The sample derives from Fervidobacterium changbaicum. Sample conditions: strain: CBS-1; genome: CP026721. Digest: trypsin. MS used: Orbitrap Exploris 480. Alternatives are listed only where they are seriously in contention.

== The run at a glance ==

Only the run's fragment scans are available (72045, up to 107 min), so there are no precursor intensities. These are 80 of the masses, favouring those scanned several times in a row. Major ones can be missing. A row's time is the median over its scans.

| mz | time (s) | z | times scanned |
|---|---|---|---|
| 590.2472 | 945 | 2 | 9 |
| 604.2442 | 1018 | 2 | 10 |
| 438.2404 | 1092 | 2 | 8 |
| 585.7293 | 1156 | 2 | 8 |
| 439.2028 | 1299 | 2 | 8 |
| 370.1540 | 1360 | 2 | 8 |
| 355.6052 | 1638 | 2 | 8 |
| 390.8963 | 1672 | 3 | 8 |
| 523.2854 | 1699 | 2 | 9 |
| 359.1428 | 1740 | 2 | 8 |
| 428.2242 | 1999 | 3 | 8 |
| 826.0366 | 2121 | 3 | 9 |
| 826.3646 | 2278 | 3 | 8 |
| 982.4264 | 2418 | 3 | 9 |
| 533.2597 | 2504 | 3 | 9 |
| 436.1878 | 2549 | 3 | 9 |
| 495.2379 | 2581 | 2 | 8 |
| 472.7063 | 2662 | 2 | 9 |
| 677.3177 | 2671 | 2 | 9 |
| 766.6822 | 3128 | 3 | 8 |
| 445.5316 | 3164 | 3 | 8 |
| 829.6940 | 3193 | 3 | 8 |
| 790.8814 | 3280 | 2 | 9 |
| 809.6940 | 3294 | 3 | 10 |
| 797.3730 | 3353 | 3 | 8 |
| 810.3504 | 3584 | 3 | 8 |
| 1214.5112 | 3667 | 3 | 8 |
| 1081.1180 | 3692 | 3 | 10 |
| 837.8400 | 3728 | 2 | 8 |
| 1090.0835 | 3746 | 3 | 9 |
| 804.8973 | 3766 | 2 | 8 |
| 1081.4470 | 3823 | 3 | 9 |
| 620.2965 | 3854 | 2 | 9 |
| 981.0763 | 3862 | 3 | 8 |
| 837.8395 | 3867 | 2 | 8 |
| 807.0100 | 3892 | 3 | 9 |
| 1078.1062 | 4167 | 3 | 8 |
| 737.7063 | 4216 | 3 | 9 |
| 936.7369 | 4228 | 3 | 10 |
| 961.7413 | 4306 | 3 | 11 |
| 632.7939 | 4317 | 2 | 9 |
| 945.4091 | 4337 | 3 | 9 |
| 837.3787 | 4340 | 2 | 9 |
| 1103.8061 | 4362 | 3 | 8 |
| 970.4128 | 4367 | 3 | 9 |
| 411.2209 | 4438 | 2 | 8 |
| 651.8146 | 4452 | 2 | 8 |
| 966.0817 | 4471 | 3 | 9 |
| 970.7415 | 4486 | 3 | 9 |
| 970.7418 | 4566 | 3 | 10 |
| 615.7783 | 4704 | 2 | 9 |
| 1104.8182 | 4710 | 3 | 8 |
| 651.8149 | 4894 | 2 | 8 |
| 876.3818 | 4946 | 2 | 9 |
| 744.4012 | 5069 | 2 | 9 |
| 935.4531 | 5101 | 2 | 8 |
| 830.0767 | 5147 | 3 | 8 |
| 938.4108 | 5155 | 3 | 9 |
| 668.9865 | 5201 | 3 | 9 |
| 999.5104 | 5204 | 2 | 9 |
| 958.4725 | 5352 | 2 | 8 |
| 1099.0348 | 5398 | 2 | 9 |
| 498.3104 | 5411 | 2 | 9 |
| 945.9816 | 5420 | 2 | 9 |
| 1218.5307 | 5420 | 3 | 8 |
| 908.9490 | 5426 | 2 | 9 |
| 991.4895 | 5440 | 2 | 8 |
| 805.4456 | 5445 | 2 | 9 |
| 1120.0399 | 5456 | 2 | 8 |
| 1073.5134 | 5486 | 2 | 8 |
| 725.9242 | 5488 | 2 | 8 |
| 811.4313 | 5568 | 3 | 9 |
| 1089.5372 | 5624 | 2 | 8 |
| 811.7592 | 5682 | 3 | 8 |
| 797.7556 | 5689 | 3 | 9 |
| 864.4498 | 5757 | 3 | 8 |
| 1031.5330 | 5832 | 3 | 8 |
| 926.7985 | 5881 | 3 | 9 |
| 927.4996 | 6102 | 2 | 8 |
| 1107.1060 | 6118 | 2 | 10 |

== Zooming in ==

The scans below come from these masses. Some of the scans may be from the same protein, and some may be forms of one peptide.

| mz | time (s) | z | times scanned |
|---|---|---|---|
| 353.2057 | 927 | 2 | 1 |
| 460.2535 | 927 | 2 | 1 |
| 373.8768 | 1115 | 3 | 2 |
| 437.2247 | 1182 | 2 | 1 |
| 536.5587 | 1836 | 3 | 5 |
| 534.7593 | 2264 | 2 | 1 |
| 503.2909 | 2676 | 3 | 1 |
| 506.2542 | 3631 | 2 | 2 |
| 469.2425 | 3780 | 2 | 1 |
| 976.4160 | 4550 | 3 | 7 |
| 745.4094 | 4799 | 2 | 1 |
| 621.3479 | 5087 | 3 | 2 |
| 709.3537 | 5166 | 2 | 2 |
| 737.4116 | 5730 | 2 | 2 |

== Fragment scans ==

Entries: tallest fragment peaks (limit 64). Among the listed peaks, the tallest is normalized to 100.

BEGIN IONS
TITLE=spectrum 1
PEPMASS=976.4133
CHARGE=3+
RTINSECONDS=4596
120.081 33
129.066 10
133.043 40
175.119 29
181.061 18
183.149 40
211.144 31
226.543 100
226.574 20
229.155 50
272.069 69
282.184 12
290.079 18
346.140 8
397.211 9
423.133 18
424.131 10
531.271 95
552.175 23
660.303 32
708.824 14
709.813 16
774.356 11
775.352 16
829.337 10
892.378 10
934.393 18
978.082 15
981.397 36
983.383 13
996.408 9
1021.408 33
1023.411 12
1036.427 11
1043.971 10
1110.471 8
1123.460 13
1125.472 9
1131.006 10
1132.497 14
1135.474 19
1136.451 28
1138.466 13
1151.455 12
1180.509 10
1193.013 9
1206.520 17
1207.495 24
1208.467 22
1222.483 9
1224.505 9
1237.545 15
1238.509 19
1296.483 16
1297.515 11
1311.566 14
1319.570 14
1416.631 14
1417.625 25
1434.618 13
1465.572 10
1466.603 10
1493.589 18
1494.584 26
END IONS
Peptide call: none found

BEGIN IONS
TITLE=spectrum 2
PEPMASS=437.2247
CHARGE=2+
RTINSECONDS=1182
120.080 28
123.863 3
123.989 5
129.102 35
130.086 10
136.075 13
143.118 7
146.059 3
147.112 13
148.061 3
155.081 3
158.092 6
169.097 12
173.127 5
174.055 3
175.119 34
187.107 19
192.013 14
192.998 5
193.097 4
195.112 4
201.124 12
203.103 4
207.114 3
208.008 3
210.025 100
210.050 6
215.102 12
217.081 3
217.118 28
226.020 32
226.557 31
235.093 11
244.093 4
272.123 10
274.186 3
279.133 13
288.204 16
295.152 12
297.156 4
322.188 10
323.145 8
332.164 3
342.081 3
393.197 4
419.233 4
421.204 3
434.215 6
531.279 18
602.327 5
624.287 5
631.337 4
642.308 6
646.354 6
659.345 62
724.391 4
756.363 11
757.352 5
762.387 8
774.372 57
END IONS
Peptide call: VDGANELR, 99%
Ion assignments: 158.092 -> y1-NH3; 175.119 -> y1; 187.107 -> a2; 215.102 -> b2; 244.093 -> int DGA; 272.123 -> b3; 288.204 -> y2; 531.279 -> y4; 602.327 -> y5; 642.308 -> y6-NH3; 659.345 -> y6; 756.363 -> y7-H2O; 757.352 -> y7-NH3; 774.372 -> y7

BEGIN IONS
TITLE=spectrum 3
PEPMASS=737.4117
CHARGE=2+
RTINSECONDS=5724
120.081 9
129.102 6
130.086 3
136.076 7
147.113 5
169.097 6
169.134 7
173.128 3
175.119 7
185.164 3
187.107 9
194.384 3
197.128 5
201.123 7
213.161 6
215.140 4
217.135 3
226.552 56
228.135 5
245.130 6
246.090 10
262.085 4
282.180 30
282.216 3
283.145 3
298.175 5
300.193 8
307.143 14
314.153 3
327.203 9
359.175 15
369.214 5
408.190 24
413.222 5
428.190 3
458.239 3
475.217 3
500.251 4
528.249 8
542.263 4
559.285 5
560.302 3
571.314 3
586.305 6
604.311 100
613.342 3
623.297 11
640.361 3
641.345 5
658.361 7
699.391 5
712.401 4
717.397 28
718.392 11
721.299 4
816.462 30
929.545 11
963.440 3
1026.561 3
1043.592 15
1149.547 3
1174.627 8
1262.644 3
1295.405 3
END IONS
Peptide call: VSLMNLVIPVTC[Carbamidomethyl]K, 99%
Ion assignments: 129.102 -> y1-H2O; 130.086 -> y1-NH3; 147.113 -> y1; 169.097 -> b2-H2O; 169.134 -> int PV-CO; 173.128 -> int SL-CO; 185.164 -> int LV-CO; 187.107 -> b2; 197.128 -> int PV; 201.123 -> int SL; 213.161 -> int LV; 217.135 -> int LM-CO; 228.135 -> int NL; 245.130 -> int LM; 246.090 -> int MN; 262.085 -> int TC[Carbamidomethyl]; 282.180 -> b3-H2O; 298.175 -> int PVT; 300.193 -> b3; 307.143 -> y2; 327.203 -> int NLV; 359.175 -> int LMN; 408.190 -> y3; 413.222 -> b4-H2O; 458.239 -> int MNLV; 528.249 -> b5-NH3; 586.305 -> y5-H2O; 604.311 -> y5; 658.361 -> b6; 699.391 -> y6-H2O; 717.397 -> y6; 816.462 -> y7; 929.545 -> y8; 1026.561 -> y9-NH3; 1043.592 -> y9; 1174.627 -> y10

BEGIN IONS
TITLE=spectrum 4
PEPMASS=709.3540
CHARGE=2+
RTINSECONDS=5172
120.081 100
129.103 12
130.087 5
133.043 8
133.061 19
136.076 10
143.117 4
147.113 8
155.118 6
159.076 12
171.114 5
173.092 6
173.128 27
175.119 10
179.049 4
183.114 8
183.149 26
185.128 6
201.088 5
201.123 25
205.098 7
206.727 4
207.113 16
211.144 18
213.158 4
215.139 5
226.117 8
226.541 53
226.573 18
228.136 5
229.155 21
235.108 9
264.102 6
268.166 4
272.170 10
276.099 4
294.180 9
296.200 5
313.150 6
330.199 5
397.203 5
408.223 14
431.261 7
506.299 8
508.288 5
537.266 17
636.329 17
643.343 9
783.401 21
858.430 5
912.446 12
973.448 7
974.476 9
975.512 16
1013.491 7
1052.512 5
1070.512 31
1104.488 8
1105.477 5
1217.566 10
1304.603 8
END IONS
Peptide call: LSFGTEFVENFK, 99%
Ion assignments: 120.081 -> immonium F; 129.103 -> y1-H2O; 130.087 -> y1-NH3; 147.113 -> y1; 159.076 -> int GT; 173.128 -> a2; 183.114 -> b2-H2O; 201.123 -> b2; 205.098 -> int FG; 207.113 -> int SF-CO; 235.108 -> int SF; 294.180 -> y2; 408.223 -> y3; 537.266 -> y4; 636.329 -> y5; 783.401 -> y6; 912.446 -> y7; 1013.491 -> y8; 1052.512 -> y9-H2O; 1070.512 -> y9; 1304.603 -> y11

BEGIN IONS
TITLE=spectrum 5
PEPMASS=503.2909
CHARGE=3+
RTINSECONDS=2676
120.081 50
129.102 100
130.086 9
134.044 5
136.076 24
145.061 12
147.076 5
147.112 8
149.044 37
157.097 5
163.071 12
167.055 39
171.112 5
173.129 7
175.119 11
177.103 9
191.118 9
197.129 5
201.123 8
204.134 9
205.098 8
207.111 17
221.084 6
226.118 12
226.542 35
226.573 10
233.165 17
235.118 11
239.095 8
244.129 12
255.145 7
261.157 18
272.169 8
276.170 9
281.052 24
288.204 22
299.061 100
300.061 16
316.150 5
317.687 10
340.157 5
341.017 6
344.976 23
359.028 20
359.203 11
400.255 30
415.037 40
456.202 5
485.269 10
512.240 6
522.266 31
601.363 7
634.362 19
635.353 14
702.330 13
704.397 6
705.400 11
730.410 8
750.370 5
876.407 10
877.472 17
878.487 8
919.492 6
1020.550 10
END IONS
Peptide call: IFKVTDVAPHPVGK, 99%
Ion assignments: 120.081 -> immonium F; 129.102 -> y1-H2O; 130.086 -> y1-NH3; 147.112 -> y1; 204.134 -> y2; 233.165 -> a2; 261.157 -> b2; 317.687 -> y6²⁺; 400.255 -> y4; 634.362 -> y6; 704.397 -> b6; 705.400 -> y7; 919.492 -> y9; 1020.550 -> y10

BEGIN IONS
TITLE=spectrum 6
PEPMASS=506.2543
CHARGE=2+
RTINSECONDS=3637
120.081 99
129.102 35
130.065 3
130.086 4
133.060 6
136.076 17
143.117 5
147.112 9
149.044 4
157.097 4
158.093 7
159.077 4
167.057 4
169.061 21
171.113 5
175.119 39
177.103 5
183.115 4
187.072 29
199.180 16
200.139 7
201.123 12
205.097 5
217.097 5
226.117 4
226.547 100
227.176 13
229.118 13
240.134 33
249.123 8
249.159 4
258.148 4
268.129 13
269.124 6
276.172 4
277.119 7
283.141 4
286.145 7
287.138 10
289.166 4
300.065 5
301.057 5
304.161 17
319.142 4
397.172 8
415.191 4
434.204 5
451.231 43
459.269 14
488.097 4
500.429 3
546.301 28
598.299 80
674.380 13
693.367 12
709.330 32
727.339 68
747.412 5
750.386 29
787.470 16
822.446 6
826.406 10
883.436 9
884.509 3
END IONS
Peptide call: no peptide assigned

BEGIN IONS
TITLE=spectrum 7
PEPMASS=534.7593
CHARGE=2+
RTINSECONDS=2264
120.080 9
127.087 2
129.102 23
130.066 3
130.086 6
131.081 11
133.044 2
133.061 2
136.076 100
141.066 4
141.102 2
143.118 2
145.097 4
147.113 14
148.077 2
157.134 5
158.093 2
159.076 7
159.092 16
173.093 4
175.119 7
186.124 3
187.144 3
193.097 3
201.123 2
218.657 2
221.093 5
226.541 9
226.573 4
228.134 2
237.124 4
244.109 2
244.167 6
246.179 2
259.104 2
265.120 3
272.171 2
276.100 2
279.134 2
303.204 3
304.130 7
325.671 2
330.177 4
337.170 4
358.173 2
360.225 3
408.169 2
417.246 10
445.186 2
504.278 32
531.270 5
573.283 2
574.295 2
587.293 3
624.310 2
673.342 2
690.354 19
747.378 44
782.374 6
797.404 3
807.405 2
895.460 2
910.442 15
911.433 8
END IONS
Peptide call: unknown

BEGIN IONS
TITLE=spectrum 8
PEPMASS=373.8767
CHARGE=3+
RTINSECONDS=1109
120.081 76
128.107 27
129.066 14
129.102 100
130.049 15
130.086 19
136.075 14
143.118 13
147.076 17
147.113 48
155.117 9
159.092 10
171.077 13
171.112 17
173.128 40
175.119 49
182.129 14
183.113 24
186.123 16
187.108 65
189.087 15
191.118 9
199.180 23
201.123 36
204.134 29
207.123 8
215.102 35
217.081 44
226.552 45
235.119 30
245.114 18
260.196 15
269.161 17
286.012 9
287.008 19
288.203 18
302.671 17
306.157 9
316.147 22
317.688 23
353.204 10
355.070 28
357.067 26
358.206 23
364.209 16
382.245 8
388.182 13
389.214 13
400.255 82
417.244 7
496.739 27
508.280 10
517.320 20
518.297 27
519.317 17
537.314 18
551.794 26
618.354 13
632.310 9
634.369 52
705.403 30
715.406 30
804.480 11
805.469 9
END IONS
Relative to scan 5, this peptide measures about 388.24 Da lighter. Recurring here: scan 5's y1, y2, y4, y6, y6²⁺ and y7. Shifted by that mass: that scan's b6 to 316.147 (b3 here).
Peptide call: VTDVAPHPVGK, 99%
Ion assignments: 129.102 -> y1-H2O; 130.086 -> y1-NH3; 147.113 -> y1; 173.128 -> a2; 183.113 -> b2-H2O; 186.123 -> y2-H2O; 187.108 -> y2-NH3; 201.123 -> b2; 204.134 -> y2; 269.161 -> y5²⁺; 306.157 -> int APH; 316.147 -> b3; 317.688 -> y6²⁺; 353.204 -> y7²⁺; 382.245 -> y4-H2O; 400.255 -> y4; 537.314 -> y5; 634.369 -> y6; 705.403 -> y7; 804.480 -> y8

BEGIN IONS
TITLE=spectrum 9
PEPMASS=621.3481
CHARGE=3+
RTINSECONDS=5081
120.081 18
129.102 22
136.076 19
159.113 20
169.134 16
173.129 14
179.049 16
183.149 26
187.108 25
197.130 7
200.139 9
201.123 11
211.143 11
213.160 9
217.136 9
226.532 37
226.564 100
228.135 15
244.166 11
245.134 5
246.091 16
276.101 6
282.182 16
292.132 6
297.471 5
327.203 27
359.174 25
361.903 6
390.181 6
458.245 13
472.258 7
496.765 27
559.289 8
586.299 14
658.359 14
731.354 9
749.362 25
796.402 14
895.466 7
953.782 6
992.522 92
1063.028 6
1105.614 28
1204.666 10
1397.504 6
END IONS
Against scan 3, this peptide measures about 388.21 Da heavier. Shared peaks include scan 3's b2 and b6. Shifted by that mass: scan 3's y3 to 796.402 (y6 here), y5 to 992.522 (y8 here), y6 to 1105.614 (y9 here), y7 to 1204.666 (y10 here).
Peptide call: VSLMNLVIPVTC[Carbamidomethyl]KYPK, 90%
Ion assignments: 129.102 -> y1-H2O; 136.076 -> immonium Y; 159.113 -> a2; 187.108 -> b2; 244.166 -> y2; 282.182 -> b3-H2O; 327.203 -> int NLV; 359.174 -> int LMN; 390.181 -> int TC[Carbamidomethyl]K; 458.245 -> int MNLV; 472.258 -> int LMNL; 496.765 -> y8²⁺; 586.299 -> int PVTC[Carbamidomethyl]K; 658.359 -> b6; 749.362 -> int PVTC[Carbamidomethyl]KY; 796.402 -> y6; 895.466 -> y7; 992.522 -> y8; 1105.614 -> y9; 1204.666 -> y10

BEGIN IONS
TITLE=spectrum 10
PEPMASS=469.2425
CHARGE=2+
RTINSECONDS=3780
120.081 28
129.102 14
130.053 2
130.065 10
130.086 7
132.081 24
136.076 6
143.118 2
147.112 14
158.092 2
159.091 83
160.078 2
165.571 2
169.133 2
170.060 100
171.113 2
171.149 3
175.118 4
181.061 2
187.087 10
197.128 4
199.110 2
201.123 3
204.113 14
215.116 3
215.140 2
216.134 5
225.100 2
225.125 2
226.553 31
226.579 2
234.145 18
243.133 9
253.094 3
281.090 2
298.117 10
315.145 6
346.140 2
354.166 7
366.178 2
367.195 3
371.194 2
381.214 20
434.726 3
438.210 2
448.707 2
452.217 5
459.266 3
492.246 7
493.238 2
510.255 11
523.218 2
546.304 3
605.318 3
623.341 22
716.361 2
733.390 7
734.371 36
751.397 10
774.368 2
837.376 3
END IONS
Peptide call: WQIEFSK, 99%
Ion assignments: 120.081 -> immonium F; 129.102 -> y1-H2O; 130.086 -> y1-NH3; 147.112 -> y1; 159.091 -> immonium W; 215.140 -> int IE-CO; 216.134 -> y2-H2O; 225.125 -> int IE-H2O; 234.145 -> y2; 243.133 -> int IE; 298.117 -> b2-NH3; 315.145 -> b2; 367.195 -> y6-H2O²⁺; 371.194 -> int QIE; 381.214 -> y3; 492.246 -> y4-H2O; 510.255 -> y4; 623.341 -> y5; 733.390 -> y6-H2O; 734.371 -> y6-NH3; 751.397 -> y6

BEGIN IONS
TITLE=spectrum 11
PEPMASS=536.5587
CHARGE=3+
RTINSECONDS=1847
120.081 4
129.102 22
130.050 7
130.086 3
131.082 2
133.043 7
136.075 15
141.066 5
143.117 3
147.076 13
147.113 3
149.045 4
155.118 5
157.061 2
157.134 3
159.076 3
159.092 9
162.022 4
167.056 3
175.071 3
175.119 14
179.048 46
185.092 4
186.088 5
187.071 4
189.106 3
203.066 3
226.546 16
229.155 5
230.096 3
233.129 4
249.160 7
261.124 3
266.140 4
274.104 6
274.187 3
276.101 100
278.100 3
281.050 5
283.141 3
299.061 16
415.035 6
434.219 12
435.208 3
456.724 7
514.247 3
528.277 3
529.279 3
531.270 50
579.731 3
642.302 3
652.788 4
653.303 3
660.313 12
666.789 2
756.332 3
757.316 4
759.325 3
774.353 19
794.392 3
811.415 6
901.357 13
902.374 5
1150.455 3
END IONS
Peptide call: none found

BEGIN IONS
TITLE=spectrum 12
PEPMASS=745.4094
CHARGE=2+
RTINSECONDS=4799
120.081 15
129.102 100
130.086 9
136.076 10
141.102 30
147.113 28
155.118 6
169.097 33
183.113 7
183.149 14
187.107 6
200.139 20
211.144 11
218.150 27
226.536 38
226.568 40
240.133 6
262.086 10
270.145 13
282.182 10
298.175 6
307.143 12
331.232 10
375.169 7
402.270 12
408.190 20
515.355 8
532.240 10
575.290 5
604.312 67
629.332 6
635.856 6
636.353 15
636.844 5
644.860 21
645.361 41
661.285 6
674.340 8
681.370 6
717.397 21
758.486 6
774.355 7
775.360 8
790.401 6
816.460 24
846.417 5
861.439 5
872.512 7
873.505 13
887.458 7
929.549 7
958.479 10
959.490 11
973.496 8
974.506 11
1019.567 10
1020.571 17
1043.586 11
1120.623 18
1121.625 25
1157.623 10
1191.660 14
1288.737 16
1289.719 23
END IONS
Against scan 3, the neutral mass is about 16.00 Da heavier. Shared peaks include scan 3's y1, y2, y3, y5, y6, y7, y8 and y9.
Peptide call: VSLM[Oxidation]NLVIPVTC[Carbamidomethyl]K, 99%
Ion assignments: 129.102 -> y1-H2O; 130.086 -> y1-NH3; 147.113 -> y1; 169.097 -> b2-H2O; 187.107 -> b2; 282.182 -> b3-H2O; 298.175 -> int PVT; 307.143 -> y2; 375.169 -> int LM[Oxidation]N; 408.190 -> y3; 604.312 -> y5; 717.397 -> y6; 816.460 -> y7; 929.549 -> y8; 1043.586 -> y9

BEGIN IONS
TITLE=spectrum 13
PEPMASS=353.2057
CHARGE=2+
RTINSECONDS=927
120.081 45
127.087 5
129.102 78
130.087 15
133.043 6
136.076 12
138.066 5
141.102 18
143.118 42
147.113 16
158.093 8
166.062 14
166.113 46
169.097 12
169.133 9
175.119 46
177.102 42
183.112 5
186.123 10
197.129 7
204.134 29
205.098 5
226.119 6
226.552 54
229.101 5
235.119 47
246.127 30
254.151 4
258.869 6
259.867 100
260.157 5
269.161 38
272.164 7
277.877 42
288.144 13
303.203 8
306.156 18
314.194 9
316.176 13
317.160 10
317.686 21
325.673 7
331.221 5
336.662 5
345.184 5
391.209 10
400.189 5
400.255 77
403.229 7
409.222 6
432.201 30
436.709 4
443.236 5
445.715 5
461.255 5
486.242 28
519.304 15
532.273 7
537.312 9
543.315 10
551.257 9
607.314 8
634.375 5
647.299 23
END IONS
Compared with scan 8, the neutral mass is about 414.21 Da lighter. Recurring here: scan 8's y1, y2, y4, y5, y5²⁺, y6 and y6²⁺.
Peptide call: APHPVGK, 99%
Ion assignments: 129.102 -> y1-H2O; 130.087 -> y1-NH3; 141.102 -> a2; 147.113 -> y1; 169.097 -> b2; 186.123 -> y2-H2O; 204.134 -> y2; 254.151 -> int PVG; 269.161 -> y5²⁺; 288.144 -> b3-H2O; 303.203 -> y3; 306.156 -> b3; 317.686 -> y6²⁺; 391.209 -> int HPVG; 400.255 -> y4; 537.312 -> y5; 634.375 -> y6

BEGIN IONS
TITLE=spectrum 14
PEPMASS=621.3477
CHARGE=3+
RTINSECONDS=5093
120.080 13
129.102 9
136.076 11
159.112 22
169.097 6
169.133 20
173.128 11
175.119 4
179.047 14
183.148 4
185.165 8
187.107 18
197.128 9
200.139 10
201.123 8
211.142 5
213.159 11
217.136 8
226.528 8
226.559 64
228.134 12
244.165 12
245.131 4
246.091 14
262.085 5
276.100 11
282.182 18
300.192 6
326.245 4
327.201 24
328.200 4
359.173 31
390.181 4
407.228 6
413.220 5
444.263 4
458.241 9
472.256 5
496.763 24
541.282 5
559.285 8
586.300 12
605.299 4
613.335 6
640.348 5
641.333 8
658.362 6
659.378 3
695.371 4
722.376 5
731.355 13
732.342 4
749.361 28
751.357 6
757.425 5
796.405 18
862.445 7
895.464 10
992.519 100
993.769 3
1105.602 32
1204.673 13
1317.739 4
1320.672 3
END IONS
The same precursor as scan 9 and at about the same time. Recurring here: scan 9's b6, y2, y6, y7, y8, y8²⁺, y9 and y10.
Peptide call: VSLMNLVIPVTC[Carbamidomethyl]KYPK, 99%
Ion assignments: 129.102 -> y1-H2O; 136.076 -> immonium Y; 159.112 -> a2; 169.097 -> b2-H2O; 169.133 -> int PV-CO; 173.128 -> int SL-CO; 183.148 -> int IP-CO; 185.165 -> int LV-CO; 187.107 -> b2; 197.128 -> int PV; 200.139 -> int NL-CO; 201.123 -> int SL; 211.142 -> int IP; 213.159 -> int LV; 217.136 -> int LM-CO; 228.134 -> int NL; 244.165 -> y2; 245.131 -> int LM; 246.091 -> int MN; 262.085 -> int TC[Carbamidomethyl]; 282.182 -> b3-H2O; 300.192 -> b3; 326.245 -> int LVI; 327.201 -> int NLV; 359.173 -> int LMN; 390.181 -> int TC[Carbamidomethyl]K; 407.228 -> y3; 413.220 -> b4-H2O; 458.241 -> int MNLV; 472.256 -> int LMNL; 496.763 -> y8²⁺; 586.300 -> int PVTC[Carbamidomethyl]K; 640.348 -> b6-H2O; 641.333 -> b6-NH3; 658.362 -> b6; 659.378 -> y11²⁺; 749.361 -> int PVTC[Carbamidomethyl]KY; 757.425 -> b7; 796.405 -> y6; 895.464 -> y7; 992.519 -> y8; 1105.602 -> y9; 1204.673 -> y10; 1317.739 -> y11

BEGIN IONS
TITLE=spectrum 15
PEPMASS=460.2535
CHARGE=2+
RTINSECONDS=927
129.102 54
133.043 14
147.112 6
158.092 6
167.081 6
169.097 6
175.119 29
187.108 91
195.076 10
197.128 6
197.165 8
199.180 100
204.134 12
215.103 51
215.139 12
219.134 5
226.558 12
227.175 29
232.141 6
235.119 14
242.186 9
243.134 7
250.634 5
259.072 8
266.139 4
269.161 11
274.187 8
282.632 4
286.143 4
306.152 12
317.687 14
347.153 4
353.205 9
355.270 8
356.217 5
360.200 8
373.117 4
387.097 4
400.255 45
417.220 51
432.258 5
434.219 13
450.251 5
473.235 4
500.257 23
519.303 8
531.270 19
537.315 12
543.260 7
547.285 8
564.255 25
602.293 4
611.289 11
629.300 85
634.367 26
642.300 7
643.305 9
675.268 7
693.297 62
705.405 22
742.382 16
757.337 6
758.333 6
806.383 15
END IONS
Against scan 8, the neutral mass is about 200.12 Da lighter. Recurring here: that scan's y2, y4, y5, y5²⁺, y6, y6²⁺, y7 and y7²⁺.
Peptide call: DVAPHPVGK, 99%
Ion assignments: 129.102 -> y1-H2O; 147.112 -> y1; 187.108 -> a2; 204.134 -> y2; 215.103 -> b2; 269.161 -> y5²⁺; 286.143 -> b3; 317.687 -> y6²⁺; 353.205 -> y7²⁺; 400.255 -> y4; 537.315 -> y5; 634.367 -> y6; 705.405 -> y7

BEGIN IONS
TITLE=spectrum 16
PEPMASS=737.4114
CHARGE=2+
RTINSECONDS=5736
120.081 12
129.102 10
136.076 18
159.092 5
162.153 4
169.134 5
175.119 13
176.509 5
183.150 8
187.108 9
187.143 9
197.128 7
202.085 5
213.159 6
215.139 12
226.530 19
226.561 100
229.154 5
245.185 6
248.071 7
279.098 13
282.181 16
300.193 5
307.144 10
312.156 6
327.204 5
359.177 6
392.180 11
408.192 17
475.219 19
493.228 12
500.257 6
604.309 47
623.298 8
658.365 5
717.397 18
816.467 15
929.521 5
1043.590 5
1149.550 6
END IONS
The same precursor as scan 3 and at about the same time. Recurring here: that scan's b3, b6, y2, y3, y5, y6, y7 and y9.
Peptide call: VSLMNLVIPVTC[Carbamidomethyl]K, 99%
Ion assignments: 129.102 -> y1-H2O; 187.108 -> b2; 282.181 -> b3-H2O; 300.193 -> b3; 307.144 -> y2; 327.204 -> int NLV; 359.177 -> int LMN; 408.192 -> y3; 604.309 -> y5; 658.365 -> b6; 717.397 -> y6; 816.467 -> y7; 1043.590 -> y9

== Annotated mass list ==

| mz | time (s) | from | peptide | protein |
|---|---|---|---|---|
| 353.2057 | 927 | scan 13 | APHPVGK | Sugar ABC transporter substrate-binding protein (A0ABX5QQX7) |
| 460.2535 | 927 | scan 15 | DVAPHPVGK | Sugar ABC transporter substrate-binding protein (A0ABX5QQX7) |
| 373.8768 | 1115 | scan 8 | VTDVAPHPVGK | Sugar ABC transporter substrate-binding protein (A0ABX5QQX7) |
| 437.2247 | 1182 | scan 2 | VDGANELR | Carbohydrate ABC transporter permease (A0ABX5QR11) |
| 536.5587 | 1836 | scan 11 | unlabelled | - |
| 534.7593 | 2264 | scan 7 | unlabelled | - |
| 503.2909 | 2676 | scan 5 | IFKVTDVAPHPVGK | Sugar ABC transporter substrate-binding protein (A0ABX5QQX7) |
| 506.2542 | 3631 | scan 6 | unlabelled | - |
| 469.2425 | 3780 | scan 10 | WQIEFSK | Sugar ABC transporter substrate-binding protein (A0ABX5QQX7) |
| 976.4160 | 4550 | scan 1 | unlabelled | - |
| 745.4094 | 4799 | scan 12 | VSLM[Oxidation]NLVIPVTC[Carbamidomethyl]K | Sugar ABC transporter substrate-binding protein (A0ABX5QQX7) |
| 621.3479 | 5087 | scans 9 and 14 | VSLMNLVIPVTC[Carbamidomethyl]KYPK | Sugar ABC transporter substrate-binding protein (A0ABX5QQX7) |
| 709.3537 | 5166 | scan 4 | LSFGTEFVENFK | Carbohydrate ABC transporter permease (A0ABX5QR11) |
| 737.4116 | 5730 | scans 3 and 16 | VSLMNLVIPVTC[Carbamidomethyl]K | Sugar ABC transporter substrate-binding protein (A0ABX5QQX7) |

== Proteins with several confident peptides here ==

- Scans 2 and 4: 2 peptides of Carbohydrate ABC transporter permease (CBS1_03605, A0ABX5QR11). These scans cover residues 44-55 and 169-176 of its 270 residues.
- Scans 3, 5, 8, 9, 10, 12, 13, 14, 15 and 16: 7 peptides of Sugar ABC transporter substrate-binding protein (CBS1_02555, A0ABX5QQX7). These scans cover residues 265-278, 284-299 and 313-319 of its 415 residues.